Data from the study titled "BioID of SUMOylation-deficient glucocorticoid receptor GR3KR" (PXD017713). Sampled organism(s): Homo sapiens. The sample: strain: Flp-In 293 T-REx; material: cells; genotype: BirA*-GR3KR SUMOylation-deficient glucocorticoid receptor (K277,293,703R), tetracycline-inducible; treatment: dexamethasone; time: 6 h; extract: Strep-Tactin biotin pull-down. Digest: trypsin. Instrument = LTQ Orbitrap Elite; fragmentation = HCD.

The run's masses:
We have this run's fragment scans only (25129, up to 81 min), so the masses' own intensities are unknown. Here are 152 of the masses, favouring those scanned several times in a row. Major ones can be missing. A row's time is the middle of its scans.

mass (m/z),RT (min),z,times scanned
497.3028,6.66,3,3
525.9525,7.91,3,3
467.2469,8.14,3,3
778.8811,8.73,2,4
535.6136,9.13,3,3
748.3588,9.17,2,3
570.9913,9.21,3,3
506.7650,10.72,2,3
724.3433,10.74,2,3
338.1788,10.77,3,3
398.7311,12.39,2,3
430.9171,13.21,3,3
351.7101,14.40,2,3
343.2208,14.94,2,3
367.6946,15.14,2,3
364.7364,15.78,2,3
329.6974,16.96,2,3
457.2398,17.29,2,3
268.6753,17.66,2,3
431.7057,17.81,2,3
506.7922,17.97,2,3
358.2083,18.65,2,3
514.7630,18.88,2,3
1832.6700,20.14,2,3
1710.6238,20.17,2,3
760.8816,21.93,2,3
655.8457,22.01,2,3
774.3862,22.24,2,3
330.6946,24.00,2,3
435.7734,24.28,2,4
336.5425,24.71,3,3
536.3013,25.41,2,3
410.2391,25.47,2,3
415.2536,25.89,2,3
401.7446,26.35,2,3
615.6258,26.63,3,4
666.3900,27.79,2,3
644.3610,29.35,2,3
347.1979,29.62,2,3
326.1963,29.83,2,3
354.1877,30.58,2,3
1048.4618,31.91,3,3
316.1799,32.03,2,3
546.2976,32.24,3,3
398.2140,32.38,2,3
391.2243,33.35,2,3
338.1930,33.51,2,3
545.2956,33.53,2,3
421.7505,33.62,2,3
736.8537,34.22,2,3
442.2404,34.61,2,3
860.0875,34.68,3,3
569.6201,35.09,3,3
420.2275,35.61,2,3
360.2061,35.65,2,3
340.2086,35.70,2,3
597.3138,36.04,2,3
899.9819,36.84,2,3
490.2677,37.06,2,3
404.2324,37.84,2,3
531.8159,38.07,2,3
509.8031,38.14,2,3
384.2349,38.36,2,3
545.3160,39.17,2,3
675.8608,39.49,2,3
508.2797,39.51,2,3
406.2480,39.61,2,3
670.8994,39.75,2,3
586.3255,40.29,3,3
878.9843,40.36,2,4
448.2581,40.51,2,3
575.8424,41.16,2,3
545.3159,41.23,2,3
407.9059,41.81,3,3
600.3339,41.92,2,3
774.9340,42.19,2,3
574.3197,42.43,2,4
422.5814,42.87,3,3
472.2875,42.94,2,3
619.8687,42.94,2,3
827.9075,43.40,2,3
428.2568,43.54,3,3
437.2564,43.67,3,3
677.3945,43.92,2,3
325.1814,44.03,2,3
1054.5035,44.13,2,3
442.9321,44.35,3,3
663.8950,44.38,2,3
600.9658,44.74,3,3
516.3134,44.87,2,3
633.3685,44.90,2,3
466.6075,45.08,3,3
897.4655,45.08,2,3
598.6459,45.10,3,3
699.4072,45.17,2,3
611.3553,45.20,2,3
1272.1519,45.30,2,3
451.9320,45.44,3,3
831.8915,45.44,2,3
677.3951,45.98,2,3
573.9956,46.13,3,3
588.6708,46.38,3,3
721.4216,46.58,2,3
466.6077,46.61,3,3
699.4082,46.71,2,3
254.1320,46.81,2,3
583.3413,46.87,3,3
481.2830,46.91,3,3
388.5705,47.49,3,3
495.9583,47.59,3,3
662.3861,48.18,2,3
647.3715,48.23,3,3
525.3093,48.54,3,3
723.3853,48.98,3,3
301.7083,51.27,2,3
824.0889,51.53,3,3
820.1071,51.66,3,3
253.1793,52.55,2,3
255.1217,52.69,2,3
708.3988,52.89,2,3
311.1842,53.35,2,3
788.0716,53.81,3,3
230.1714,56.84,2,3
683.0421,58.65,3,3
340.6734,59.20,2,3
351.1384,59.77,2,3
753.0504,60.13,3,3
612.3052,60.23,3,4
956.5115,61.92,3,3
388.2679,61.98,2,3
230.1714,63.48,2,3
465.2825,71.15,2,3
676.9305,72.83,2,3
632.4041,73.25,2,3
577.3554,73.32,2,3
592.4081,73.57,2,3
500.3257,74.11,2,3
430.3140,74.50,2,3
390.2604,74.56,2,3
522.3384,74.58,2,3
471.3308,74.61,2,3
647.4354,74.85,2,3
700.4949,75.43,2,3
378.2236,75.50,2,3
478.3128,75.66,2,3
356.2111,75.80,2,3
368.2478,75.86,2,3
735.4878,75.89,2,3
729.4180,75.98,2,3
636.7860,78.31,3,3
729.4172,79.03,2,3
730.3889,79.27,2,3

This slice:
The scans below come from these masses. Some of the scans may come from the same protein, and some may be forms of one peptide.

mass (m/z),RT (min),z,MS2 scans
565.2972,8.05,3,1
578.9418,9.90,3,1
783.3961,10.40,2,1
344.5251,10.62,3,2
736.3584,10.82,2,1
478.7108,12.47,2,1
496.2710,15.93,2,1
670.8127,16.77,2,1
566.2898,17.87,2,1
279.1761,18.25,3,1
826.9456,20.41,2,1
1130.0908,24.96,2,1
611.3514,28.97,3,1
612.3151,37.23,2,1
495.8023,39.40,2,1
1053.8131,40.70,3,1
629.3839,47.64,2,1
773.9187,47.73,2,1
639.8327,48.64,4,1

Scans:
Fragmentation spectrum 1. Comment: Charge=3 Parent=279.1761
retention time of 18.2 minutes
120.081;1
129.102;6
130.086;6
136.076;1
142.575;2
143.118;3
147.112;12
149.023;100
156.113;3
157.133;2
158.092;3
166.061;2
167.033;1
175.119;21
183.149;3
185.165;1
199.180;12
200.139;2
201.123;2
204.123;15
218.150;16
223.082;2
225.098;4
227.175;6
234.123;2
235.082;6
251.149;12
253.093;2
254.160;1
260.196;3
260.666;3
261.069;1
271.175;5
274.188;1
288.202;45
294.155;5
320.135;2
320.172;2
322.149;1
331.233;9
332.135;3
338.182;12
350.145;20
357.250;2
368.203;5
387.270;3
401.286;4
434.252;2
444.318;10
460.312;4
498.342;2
Putative peptide: IHSPIIR (very high, 98%)
From: Bromodomain-containing protein 4 (BRD4, O60885)
Labelled peaks:
288.202 y2
175.119 y1
251.149 b2
338.182 b3
271.175 y2-17
401.286 y3
158.092 y1-17
498.342 y4
320.172 b3-18
322.149 internal HSP

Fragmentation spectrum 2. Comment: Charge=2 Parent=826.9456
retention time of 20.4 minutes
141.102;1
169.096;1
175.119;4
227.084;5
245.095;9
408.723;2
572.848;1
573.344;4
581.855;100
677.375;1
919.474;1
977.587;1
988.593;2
Putative peptide: not identified

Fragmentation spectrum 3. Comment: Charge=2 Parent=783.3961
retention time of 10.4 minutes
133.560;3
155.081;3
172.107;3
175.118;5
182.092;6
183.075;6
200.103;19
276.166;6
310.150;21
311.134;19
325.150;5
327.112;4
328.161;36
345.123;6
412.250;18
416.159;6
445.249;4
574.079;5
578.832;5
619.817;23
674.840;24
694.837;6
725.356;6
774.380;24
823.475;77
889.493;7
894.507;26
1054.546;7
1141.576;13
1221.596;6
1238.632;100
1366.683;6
Putative peptide: QAQPSC(cam)APASRPPAK (very high, 99%)
From: BCL-6 corepressor (BCOR, Q6W2J9)
Labelled peaks:
1238.632 y12
823.475 y8
328.161 b3
894.507 y9
774.380 precursor-18^2+
674.840 y13-18^2+
619.817 y12^2+
310.150 b3-18
200.103 b2
311.134 b3-17
412.250 y4
1141.576 y11
1054.546 y10
1221.596 y12-17
416.159 internal PSC(cam)A
345.123 internal PSC(cam)
182.092 b2-18
1366.683 y13
183.075 b2-17
327.112 internal PSC(cam)-18
172.107 a2

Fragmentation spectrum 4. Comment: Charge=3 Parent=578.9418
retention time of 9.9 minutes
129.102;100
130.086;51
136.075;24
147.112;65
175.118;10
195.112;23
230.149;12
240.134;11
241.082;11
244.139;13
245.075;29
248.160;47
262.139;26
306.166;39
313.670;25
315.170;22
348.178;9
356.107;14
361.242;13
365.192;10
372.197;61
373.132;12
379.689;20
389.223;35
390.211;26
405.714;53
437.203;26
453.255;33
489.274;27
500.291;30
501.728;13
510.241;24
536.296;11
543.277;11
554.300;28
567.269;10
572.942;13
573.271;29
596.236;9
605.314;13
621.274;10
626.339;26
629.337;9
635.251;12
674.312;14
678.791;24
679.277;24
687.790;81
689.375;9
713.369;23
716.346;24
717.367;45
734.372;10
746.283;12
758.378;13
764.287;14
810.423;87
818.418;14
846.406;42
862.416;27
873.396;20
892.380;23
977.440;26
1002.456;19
Putative peptide: RSQKEEDEQEDLTK (very high, 99%)
From: SWI/SNF complex subunit SMARCC1 (SMARCC1, Q92922)
Labelled peaks:
129.102 y1-18
687.790 b11^2+
147.112 y1
372.197 b3
130.086 y1-17
248.160 y2
306.166 b5-18^2+
500.291 b4
245.075 internal ED
573.271 precursor-17^3+
862.416 y7
977.440 y8
437.203 b7^2+
678.791 b11-18^2+
679.277 b11-17^2+
716.346 y6-17
315.170 b5^2+
873.396 b7
379.689 b6^2+
1002.456 b8
605.314 y5
244.139 b2
501.728 b8^2+
361.242 y3
758.378 b6
572.942 precursor-18^3+
373.132 internal DEQ
230.149 y2-18
621.274 b10-18^2+
629.337 b5

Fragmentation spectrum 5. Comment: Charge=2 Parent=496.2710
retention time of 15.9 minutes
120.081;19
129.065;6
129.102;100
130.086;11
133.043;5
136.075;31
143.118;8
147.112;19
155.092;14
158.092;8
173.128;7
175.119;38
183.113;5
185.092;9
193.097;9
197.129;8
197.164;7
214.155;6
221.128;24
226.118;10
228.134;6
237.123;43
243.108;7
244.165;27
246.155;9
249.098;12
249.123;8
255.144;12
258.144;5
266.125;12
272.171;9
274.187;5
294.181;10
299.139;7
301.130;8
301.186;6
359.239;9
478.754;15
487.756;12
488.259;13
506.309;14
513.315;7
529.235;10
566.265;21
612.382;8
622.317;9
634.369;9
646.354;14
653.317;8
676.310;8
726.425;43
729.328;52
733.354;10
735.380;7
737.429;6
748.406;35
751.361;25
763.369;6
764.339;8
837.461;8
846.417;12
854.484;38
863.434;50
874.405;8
Putative peptide: KDNQFLAR (very high, 99%)
From: Nucleolar protein 14 (NOP14, P78316)
Labelled peaks:
863.434 y7
175.119 y1
748.406 y6
120.081 imm. F
506.309 y4
488.259 precursor-17^2+ iso1
846.417 y7-17
487.756 precursor-17^2+
226.118 b2-18
634.369 y5
246.155 y2
359.239 y3
158.092 y1-17

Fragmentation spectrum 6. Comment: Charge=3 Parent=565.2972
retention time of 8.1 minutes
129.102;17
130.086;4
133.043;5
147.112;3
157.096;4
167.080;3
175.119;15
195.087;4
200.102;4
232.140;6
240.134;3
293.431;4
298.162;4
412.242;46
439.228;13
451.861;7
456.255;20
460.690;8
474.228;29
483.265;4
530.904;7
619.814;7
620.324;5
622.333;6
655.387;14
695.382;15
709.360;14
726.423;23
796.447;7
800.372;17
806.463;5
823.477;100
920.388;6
Against scan 3, the neutral mass is about 128.09 Da heavier. Recurring here: that scan's y8 and y12^2+. Moved by the same mass: that scan's b3 to 456.255 (b4 here).
Putative peptide: KQAQPSC(cam)APASRPPAK (high, 90%)
From: BCL-6 corepressor (BCOR, Q6W2J9)
Labelled peaks:
823.477 y8
412.242 y8^2+
726.423 y7
456.255 b4
129.102 y1-18
800.372 b7
655.387 y6
439.228 b4-17
619.814 y12^2+
622.333 b6-18
133.043 imm. C(cam)
130.086 y1-17
200.102 internal QA
240.134 b2-17
147.112 y1

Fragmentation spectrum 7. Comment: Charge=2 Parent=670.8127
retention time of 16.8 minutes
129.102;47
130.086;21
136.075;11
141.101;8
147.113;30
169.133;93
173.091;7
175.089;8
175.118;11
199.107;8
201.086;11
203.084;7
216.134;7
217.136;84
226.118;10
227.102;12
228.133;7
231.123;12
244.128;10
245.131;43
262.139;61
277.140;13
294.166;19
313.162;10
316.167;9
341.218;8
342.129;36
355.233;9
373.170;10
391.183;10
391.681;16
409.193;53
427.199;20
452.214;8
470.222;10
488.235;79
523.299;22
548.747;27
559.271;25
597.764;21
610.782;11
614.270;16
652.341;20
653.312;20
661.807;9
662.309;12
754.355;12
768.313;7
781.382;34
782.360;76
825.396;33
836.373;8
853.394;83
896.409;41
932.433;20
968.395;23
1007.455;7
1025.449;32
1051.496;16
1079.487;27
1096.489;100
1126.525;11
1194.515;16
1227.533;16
Putative peptide: HRDPFEAPEDK (very high, 99%)
From: BCL-6 corepressor (BCOR, Q6W2J9)
Labelled peaks:
853.394 b7
488.235 y4
782.360 b6
262.139 y2
409.193 b3
129.102 y1-18
342.129 internal PED
825.396 a7
147.113 y1
1079.487 b9
559.271 y5
597.764 b10^2+
130.086 y1-17
427.199 b7^2+
932.433 y8
653.312 b5
294.166 b2
1194.515 b10
1051.496 a9
391.681 b6^2+
277.140 b2-17
227.102 internal PE
662.309 precursor-18^2+ iso1
201.086 internal EA
373.170 y3-18
391.183 y3
244.128 y2-18
470.222 y4-18
661.807 precursor-18^2+
199.107 internal PE-28
836.373 b7-17
173.091 internal EA-28

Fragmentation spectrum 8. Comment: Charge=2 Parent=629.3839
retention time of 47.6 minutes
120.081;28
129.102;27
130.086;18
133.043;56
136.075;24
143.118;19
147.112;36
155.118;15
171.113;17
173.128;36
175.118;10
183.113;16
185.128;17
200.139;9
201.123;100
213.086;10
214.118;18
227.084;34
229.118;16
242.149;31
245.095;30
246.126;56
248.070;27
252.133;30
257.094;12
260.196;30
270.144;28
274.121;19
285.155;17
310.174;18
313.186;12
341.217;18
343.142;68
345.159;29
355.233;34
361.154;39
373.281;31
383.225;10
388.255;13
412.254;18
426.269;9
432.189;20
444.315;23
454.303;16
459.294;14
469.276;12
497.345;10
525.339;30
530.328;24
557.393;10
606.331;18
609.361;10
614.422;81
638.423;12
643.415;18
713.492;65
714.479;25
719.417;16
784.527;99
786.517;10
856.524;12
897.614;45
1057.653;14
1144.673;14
Putative peptide: LSC(cam)LAVGLALLK (very high, 99%)
From: Nucleolar protein 14 (NOP14, P78316)
Labelled peaks:
201.123 b2
784.527 y8
614.422 y6
343.142 b3-18
713.492 y7
246.126 internal C(cam)L-28
133.043 imm. C(cam)
897.614 y9
361.154 b3
147.112 y1
173.128 a2
355.233 internal GLAL
242.149 internal GLA
373.281 y3
260.196 y2
345.159 internal C(cam)LA
248.070 internal SC(cam)
129.102 y1-18
444.315 y4
432.189 internal SC(cam)LA
274.121 internal C(cam)L
143.118 internal AV-28
341.217 internal LAVG
130.086 y1-17
171.113 internal AV
185.128 internal LA
183.113 b2-18
1057.653 y10
1144.673 y11
Probable second peptide in the scan: DIGEGNLSTAAAAALAAAAVK (3+), giving b2 229.118, y4 388.255, y5 459.294, y6 530.328, y7 643.415, y10 856.524

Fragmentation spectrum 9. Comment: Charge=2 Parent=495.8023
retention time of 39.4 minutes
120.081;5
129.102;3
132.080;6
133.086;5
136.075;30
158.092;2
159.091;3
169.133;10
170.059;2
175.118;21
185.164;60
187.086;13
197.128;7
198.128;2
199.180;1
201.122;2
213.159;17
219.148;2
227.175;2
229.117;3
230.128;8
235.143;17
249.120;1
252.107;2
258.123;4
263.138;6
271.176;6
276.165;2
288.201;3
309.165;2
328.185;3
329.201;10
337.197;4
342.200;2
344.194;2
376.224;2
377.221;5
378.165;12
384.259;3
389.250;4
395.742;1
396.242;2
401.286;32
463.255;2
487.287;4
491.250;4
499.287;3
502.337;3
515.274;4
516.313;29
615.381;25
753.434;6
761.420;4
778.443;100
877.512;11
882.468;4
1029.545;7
Putative peptide: LVYVDLLR (very high, 99%)
From: BCL-6 corepressor (BCOR, Q6W2J9)
Labelled peaks:
778.443 y6
185.164 a2
401.286 y3
136.075 imm. Y
516.313 y4
615.381 y5
175.118 y1
213.159 b2
235.143 internal VY-28
378.165 internal YVD
877.512 y7
263.138 internal VY
271.176 y2-17
487.287 precursor-17^2+
491.250 internal YVDL
761.420 y6-17
499.287 y4-17
328.185 internal VDL
229.117 internal DL
288.201 y2
384.259 y3-17
201.122 internal DL-28
342.200 internal DLL
158.092 y1-17
227.175 internal LL
376.224 b3
199.180 internal LL-28

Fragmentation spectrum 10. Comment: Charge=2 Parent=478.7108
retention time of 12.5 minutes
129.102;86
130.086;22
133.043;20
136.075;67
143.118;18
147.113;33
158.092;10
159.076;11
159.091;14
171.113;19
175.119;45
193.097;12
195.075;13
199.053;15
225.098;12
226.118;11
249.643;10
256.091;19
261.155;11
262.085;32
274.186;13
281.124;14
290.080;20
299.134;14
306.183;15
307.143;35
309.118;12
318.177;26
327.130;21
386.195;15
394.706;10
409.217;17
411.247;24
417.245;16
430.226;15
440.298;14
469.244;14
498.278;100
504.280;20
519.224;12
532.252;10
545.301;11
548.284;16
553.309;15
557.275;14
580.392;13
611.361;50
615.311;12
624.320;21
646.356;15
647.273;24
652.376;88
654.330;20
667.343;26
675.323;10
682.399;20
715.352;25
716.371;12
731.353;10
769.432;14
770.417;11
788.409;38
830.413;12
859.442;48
Putative peptide: C(cam)EYSVGNK (very high, 99%)
From: BCL-6 corepressor (BCOR, Q6W2J9)
Labelled peaks:
129.102 y1-18
136.075 imm. Y
147.113 y1
262.085 a2
318.177 y3
667.343 y6
130.086 y1-17
290.080 b2
504.280 y5
133.043 a1
417.245 y4
261.155 y2
Probable second peptide in the scan: EGSALSHVR (2+), giving y1 175.119, y2 274.186, y3 411.247, y4 498.278, y5 611.361, y6 682.399, y7 769.432

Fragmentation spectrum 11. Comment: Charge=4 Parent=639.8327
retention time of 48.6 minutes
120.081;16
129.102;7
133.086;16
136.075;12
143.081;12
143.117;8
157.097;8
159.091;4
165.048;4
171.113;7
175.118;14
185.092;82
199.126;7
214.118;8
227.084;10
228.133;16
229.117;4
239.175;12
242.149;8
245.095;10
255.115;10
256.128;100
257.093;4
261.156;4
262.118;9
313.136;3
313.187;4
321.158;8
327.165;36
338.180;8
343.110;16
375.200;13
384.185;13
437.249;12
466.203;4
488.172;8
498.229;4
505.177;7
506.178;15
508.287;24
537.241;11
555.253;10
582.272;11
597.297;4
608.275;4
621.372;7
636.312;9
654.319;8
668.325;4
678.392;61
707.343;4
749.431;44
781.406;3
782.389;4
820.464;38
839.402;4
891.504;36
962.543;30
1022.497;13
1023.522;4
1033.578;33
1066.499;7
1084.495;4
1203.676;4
Putative peptide: (ac)-AAAAGGGGPGTAVGATGSGIAAAAAGLAVYR (very high, 99%)
From: SWI/SNF complex subunit SMARCC1 (SMARCC1, Q92922)
Labelled peaks:
256.128 b3
185.092 b2
678.392 y6
749.431 y7
820.464 y8
327.165 b4
891.504 y9
1033.578 y11
962.543 y10
508.287 y4
228.133 a3
175.118 y1
384.185 b5
437.249 y3
136.075 imm. Y
143.081 internal AA
537.241 b8-18
555.253 b8
214.118 internal AAA
321.158 y2-17
242.149 internal GIA
143.117 internal AV-28
157.097 a2
338.180 y2
171.113 internal AV
621.372 y5
498.229 b7
1203.676 y13
313.187 internal GIAA

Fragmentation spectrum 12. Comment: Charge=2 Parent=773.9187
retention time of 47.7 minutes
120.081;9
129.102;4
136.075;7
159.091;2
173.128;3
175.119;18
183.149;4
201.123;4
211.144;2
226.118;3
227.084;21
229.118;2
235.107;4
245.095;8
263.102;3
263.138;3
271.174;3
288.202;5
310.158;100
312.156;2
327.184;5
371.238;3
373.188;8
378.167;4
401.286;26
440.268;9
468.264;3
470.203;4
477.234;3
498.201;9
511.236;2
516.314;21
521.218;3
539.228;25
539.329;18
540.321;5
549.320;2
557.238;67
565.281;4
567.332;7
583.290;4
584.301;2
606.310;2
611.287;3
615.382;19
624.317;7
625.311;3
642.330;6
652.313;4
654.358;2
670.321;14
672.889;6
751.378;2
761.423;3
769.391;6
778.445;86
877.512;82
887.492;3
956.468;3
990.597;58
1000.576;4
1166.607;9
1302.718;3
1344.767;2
Relative to scan 9, this peptide measures about 556.23 Da heavier. Shared peaks include scan 9's y1, y2, y3, y4, y5, y6 and y7. Moved by the same mass: that scan's b2 to 769.391 (b5 here).
Putative peptide: SDK(bio)LVYVDLLR (high, 90%)
From: BCL-6 corepressor (BCOR, Q6W2J9)
Labelled peaks:
778.445 y6
877.512 y7
557.238 b3
990.597 y8
401.286 y3
539.228 b3-18
516.314 y4
615.382 y5
175.119 y1
670.321 b4
440.268 internal K(bio)L-28
567.332 internal K(bio)LV
136.075 imm. Y
642.330 a4
672.889 y9^2+
769.391 b5
288.202 y2
583.290 internal DK(bio)L
470.203 internal DK(bio)
652.313 b4-18
201.123 internal DL-28
378.167 internal YVD
761.423 y6-17
468.264 internal K(bio)L
271.174 y2-17
263.138 internal VY
477.234 internal VYVD
229.118 internal DL
751.378 b5-18
1344.767 y9

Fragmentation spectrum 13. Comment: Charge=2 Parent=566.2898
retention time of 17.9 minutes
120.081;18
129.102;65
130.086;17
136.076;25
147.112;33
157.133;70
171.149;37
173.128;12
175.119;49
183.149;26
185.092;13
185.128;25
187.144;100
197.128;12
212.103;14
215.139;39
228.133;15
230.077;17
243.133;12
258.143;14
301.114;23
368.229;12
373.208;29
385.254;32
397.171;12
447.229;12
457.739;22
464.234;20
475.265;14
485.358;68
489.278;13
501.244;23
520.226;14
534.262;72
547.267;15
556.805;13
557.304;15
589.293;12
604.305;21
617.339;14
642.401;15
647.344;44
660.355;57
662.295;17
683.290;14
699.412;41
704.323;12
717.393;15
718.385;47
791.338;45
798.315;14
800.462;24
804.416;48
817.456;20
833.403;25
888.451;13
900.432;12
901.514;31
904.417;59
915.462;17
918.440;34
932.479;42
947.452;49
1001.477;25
Putative peptide: AINDAISQSGR (very high, 99%)
From: Zinc finger protein 507 (ZNF507, Q8TCN5)
Labelled peaks:
534.262 y5
157.133 a2
175.119 y1
947.452 y9
718.385 y7
647.344 y6
833.403 y8
185.128 b2
301.114 internal NDA
447.229 y4
397.171 b4-17
900.432 b9

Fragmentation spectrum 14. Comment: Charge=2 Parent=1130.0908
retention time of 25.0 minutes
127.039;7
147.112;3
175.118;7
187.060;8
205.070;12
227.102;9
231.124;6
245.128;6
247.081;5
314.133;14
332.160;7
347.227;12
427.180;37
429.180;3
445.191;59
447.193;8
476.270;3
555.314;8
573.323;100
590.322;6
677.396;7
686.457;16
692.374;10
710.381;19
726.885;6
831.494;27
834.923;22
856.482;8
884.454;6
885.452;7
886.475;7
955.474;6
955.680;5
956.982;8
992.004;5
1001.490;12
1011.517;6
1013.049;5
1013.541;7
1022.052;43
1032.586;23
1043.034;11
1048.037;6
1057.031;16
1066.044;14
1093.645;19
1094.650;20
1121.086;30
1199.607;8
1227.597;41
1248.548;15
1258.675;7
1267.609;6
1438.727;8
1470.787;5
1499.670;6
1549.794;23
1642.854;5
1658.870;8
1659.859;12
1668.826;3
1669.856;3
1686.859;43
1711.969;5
Putative peptide: SEPFSPSLRPEPPKHPESIK (very high, 99%)
From: Bromodomain-containing protein 4 (BRD4, O60885)
Labelled peaks:
573.323 y5
1022.052 y18^2+
1686.859 b15
1227.597 b11
1121.086 precursor-18^2+
1032.586 y9
1549.794 b14
834.923 b15-18^2+
710.381 y6
1057.031 b19^2+
314.133 b3
1001.490 b9
347.227 y3
692.374 y6-18
227.102 internal EP
956.982 b17^2+
1199.607 a11
555.314 y5-18
1658.870 a15
856.482 y15^2+
332.160 internal PFS
1013.541 y18-17^2+
1258.675 y11
1048.037 b19-18^2+
245.128 internal PF
1013.049 y18-18^2+
476.270 y4
147.112 y1
1668.826 b15-18

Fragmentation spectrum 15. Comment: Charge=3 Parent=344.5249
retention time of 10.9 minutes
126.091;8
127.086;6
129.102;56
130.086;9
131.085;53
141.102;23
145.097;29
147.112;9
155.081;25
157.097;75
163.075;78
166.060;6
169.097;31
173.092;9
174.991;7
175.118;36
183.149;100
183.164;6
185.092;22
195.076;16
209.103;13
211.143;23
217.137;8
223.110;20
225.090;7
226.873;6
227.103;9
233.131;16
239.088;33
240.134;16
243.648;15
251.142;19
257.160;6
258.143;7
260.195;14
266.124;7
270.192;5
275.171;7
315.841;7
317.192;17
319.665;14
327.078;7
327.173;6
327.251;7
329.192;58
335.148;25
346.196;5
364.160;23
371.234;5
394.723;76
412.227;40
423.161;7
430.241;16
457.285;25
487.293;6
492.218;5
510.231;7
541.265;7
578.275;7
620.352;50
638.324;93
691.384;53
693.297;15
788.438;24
Putative peptide: ATAPAYKPGR (very high, 99%)
From: Biorientation of chromosomes in cell division protein 1-like 1 (BOD1L1, Q8NFC6)
Labelled peaks:
394.723 y7^2+
329.192 y3
691.384 y6
620.352 y5
175.118 y1
145.097 a2
155.081 b2-18
457.285 y4
788.438 y7
240.134 internal APA
430.241 y8^2+
173.092 b2
346.196 y6^2+

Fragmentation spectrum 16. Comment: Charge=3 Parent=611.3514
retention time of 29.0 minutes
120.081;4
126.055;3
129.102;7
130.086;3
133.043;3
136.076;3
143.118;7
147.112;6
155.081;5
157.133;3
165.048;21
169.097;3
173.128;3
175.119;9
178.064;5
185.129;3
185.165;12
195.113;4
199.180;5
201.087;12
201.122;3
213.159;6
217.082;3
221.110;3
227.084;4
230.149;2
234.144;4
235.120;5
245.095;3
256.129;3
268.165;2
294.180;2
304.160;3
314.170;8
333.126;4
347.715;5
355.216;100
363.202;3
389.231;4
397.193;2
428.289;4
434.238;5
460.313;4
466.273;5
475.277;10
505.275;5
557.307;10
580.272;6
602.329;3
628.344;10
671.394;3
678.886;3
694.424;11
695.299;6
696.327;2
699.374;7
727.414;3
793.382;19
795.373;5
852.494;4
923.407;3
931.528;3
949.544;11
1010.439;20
Putative peptide: LAPPPPPAAAPGTPHLLSK (very high, 99%)
From: Probable fibrosin-1 (FBRS, Q9HAH7)
Labelled peaks:
949.544 y9
694.424 y6
475.277 y9^2+
129.102 y1-18
147.112 y1
466.273 y9-18^2+
347.715 y6^2+
852.494 y8
389.231 y7-18^2+
460.313 y4
234.144 y2
130.086 y1-17
678.886 y14^2+
157.133 a2
185.129 b2
931.528 y9-18
727.414 y15^2+

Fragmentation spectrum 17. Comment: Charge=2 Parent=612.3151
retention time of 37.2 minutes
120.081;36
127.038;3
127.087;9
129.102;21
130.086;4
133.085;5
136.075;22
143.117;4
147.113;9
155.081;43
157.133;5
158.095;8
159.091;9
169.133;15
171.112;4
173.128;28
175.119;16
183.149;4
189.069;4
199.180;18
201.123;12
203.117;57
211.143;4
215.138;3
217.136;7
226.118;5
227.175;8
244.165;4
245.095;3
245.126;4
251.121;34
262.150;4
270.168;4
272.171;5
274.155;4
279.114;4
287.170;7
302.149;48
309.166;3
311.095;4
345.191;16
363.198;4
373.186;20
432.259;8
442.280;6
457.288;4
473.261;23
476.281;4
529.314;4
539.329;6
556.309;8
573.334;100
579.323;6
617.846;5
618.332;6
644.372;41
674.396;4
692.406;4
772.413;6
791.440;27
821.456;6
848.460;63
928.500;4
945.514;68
Putative peptide: FMPGFAPLTSR (very high, 99%)
From: Tubulin beta chain (TUBB, P07437) (or a close relative)
Labelled peaks:
573.334 y5
945.514 y9
848.460 y8
302.149 internal PGF
155.081 internal PG
644.372 y6
120.081 imm. F
251.121 a2
791.440 y7
473.261 y9^2+
373.186 internal PGFA
175.119 y1
345.191 y3-18
127.087 internal PG-28
556.309 y5-17
287.170 y5^2+
245.126 y2-17
183.149 internal PL-28
211.143 internal PL
363.198 y3
476.281 y4
262.150 y2
279.114 b2
215.138 internal LT

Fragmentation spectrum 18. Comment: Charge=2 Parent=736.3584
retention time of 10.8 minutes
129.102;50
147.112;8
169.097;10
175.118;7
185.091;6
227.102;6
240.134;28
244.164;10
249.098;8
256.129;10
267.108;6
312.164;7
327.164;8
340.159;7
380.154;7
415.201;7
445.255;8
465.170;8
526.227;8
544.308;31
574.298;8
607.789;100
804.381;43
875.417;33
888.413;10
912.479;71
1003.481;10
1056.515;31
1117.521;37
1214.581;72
Putative peptide: KEPGGGAATEEGVNR (very high, 99%)
From: Serine/threonine-protein kinase greatwall (MASTL, Q96GX5)
Labelled peaks:
607.789 y13^2+
1214.581 y13
804.381 y7
1117.521 y12
875.417 y8
240.134 b2-18
1003.481 y10
445.255 y4
574.298 y5
340.159 internal PGGGA
175.118 y1
227.102 internal EP

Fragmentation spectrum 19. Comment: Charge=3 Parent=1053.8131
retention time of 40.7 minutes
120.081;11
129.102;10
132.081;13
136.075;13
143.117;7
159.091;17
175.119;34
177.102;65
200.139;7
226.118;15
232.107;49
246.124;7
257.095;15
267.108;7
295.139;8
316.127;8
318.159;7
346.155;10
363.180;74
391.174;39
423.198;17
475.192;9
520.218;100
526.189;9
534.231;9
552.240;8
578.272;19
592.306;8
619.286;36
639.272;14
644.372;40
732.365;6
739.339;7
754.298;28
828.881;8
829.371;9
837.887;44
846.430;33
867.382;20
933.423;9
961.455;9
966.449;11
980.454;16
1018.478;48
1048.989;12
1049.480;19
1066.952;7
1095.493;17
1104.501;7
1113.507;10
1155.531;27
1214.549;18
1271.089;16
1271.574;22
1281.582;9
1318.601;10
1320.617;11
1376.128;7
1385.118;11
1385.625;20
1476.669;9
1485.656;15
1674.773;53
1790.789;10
Putative peptide: (cam)-FWEVISDEHGIDPTGTYHGDSDLQLDR (moderate, 70%) or something unlisted (very low, 30%)
From: Tubulin beta chain (TUBB, P07437), if the peptide is right
Labelled peaks:
520.218 b3
363.180 a2
177.102 a1
1674.773 y15
1018.478 y9
837.887 y15^2+
644.372 y5
391.174 b2
619.286 b4
175.119 y1
846.430 y7
1155.531 y10
1385.625 y25^2+ iso1
578.272 y10^2+
159.091 imm. W
423.198 internal HGID
980.454 y18^2+
1271.089 y23^2+
1485.656 b12
136.075 imm. Y
1048.989 y19^2+
120.081 imm. F
1320.617 y24^2+
1385.118 y25^2+
1113.507 y20^2+
1318.601 y11
1476.669 y13
961.455 y8
829.371 y15-17^2+
828.881 y15-18^2+
316.127 internal WE
1104.501 y20-18^2+
1376.128 y25-18^2+
267.108 internal EH
732.365 b5

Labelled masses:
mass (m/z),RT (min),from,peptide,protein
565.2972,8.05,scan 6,KQAQPSC(cam)APASRPPAK,BCOR
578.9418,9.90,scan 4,RSQKEEDEQEDLTK,SMARCC1
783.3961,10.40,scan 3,QAQPSC(cam)APASRPPAK,BCOR
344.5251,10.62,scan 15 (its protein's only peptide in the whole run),ATAPAYKPGR,BOD1L1 (rests on one peptide)
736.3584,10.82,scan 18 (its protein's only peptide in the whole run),KEPGGGAATEEGVNR,MASTL (rests on one peptide)
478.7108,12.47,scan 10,C(cam)EYSVGNK,BCOR
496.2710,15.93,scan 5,KDNQFLAR,NOP14
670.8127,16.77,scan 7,HRDPFEAPEDK,BCOR
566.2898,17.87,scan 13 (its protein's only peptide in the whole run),AINDAISQSGR,ZNF507 (rests on one peptide)
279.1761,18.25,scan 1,IHSPIIR,BRD4
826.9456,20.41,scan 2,unknown,-
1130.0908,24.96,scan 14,SEPFSPSLRPEPPKHPESIK,BRD4
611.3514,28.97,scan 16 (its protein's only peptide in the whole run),LAPPPPPAAAPGTPHLLSK,FBRS (rests on one peptide)
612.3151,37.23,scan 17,FMPGFAPLTSR,TUBB (or a close relative)
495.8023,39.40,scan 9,LVYVDLLR,BCOR
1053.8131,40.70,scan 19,(cam)-FWEVISDEHGIDPTGTYHGDSDLQLDR (uncertain),"TUBB, if the peptide is right"
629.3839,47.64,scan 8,LSC(cam)LAVGLALLK,NOP14
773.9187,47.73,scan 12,SDK(bio)LVYVDLLR,BCOR
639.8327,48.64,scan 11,(ac)-AAAAGGGGPGTAVGATGSGIAAAAAGLAVYR,SMARCC1

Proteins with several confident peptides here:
- Scans 1 and 14: 2 peptides of Bromodomain-containing protein 4 (BRD4, O60885). These scans cover residues 1115-1141 of its 1362 residues.
- Scans 3, 6, 7, 9, 10 and 12: 6 peptides of BCL-6 corepressor (BCOR, Q6W2J9). These scans cover residues 800-810, 1080-1098 and 1305-1320 of its 1755 residues.
- Scans 4 and 11: 2 peptides of SWI/SNF complex subunit SMARCC1 (SMARCC1, Q92922). These scans cover residues 2-32 and 356-369 of its 1105 residues.
- Scans 5 and 8: 2 peptides of Nucleolar protein 14 (NOP14, P78316). These scans cover residues 685-696 and 809-816 of its 857 residues.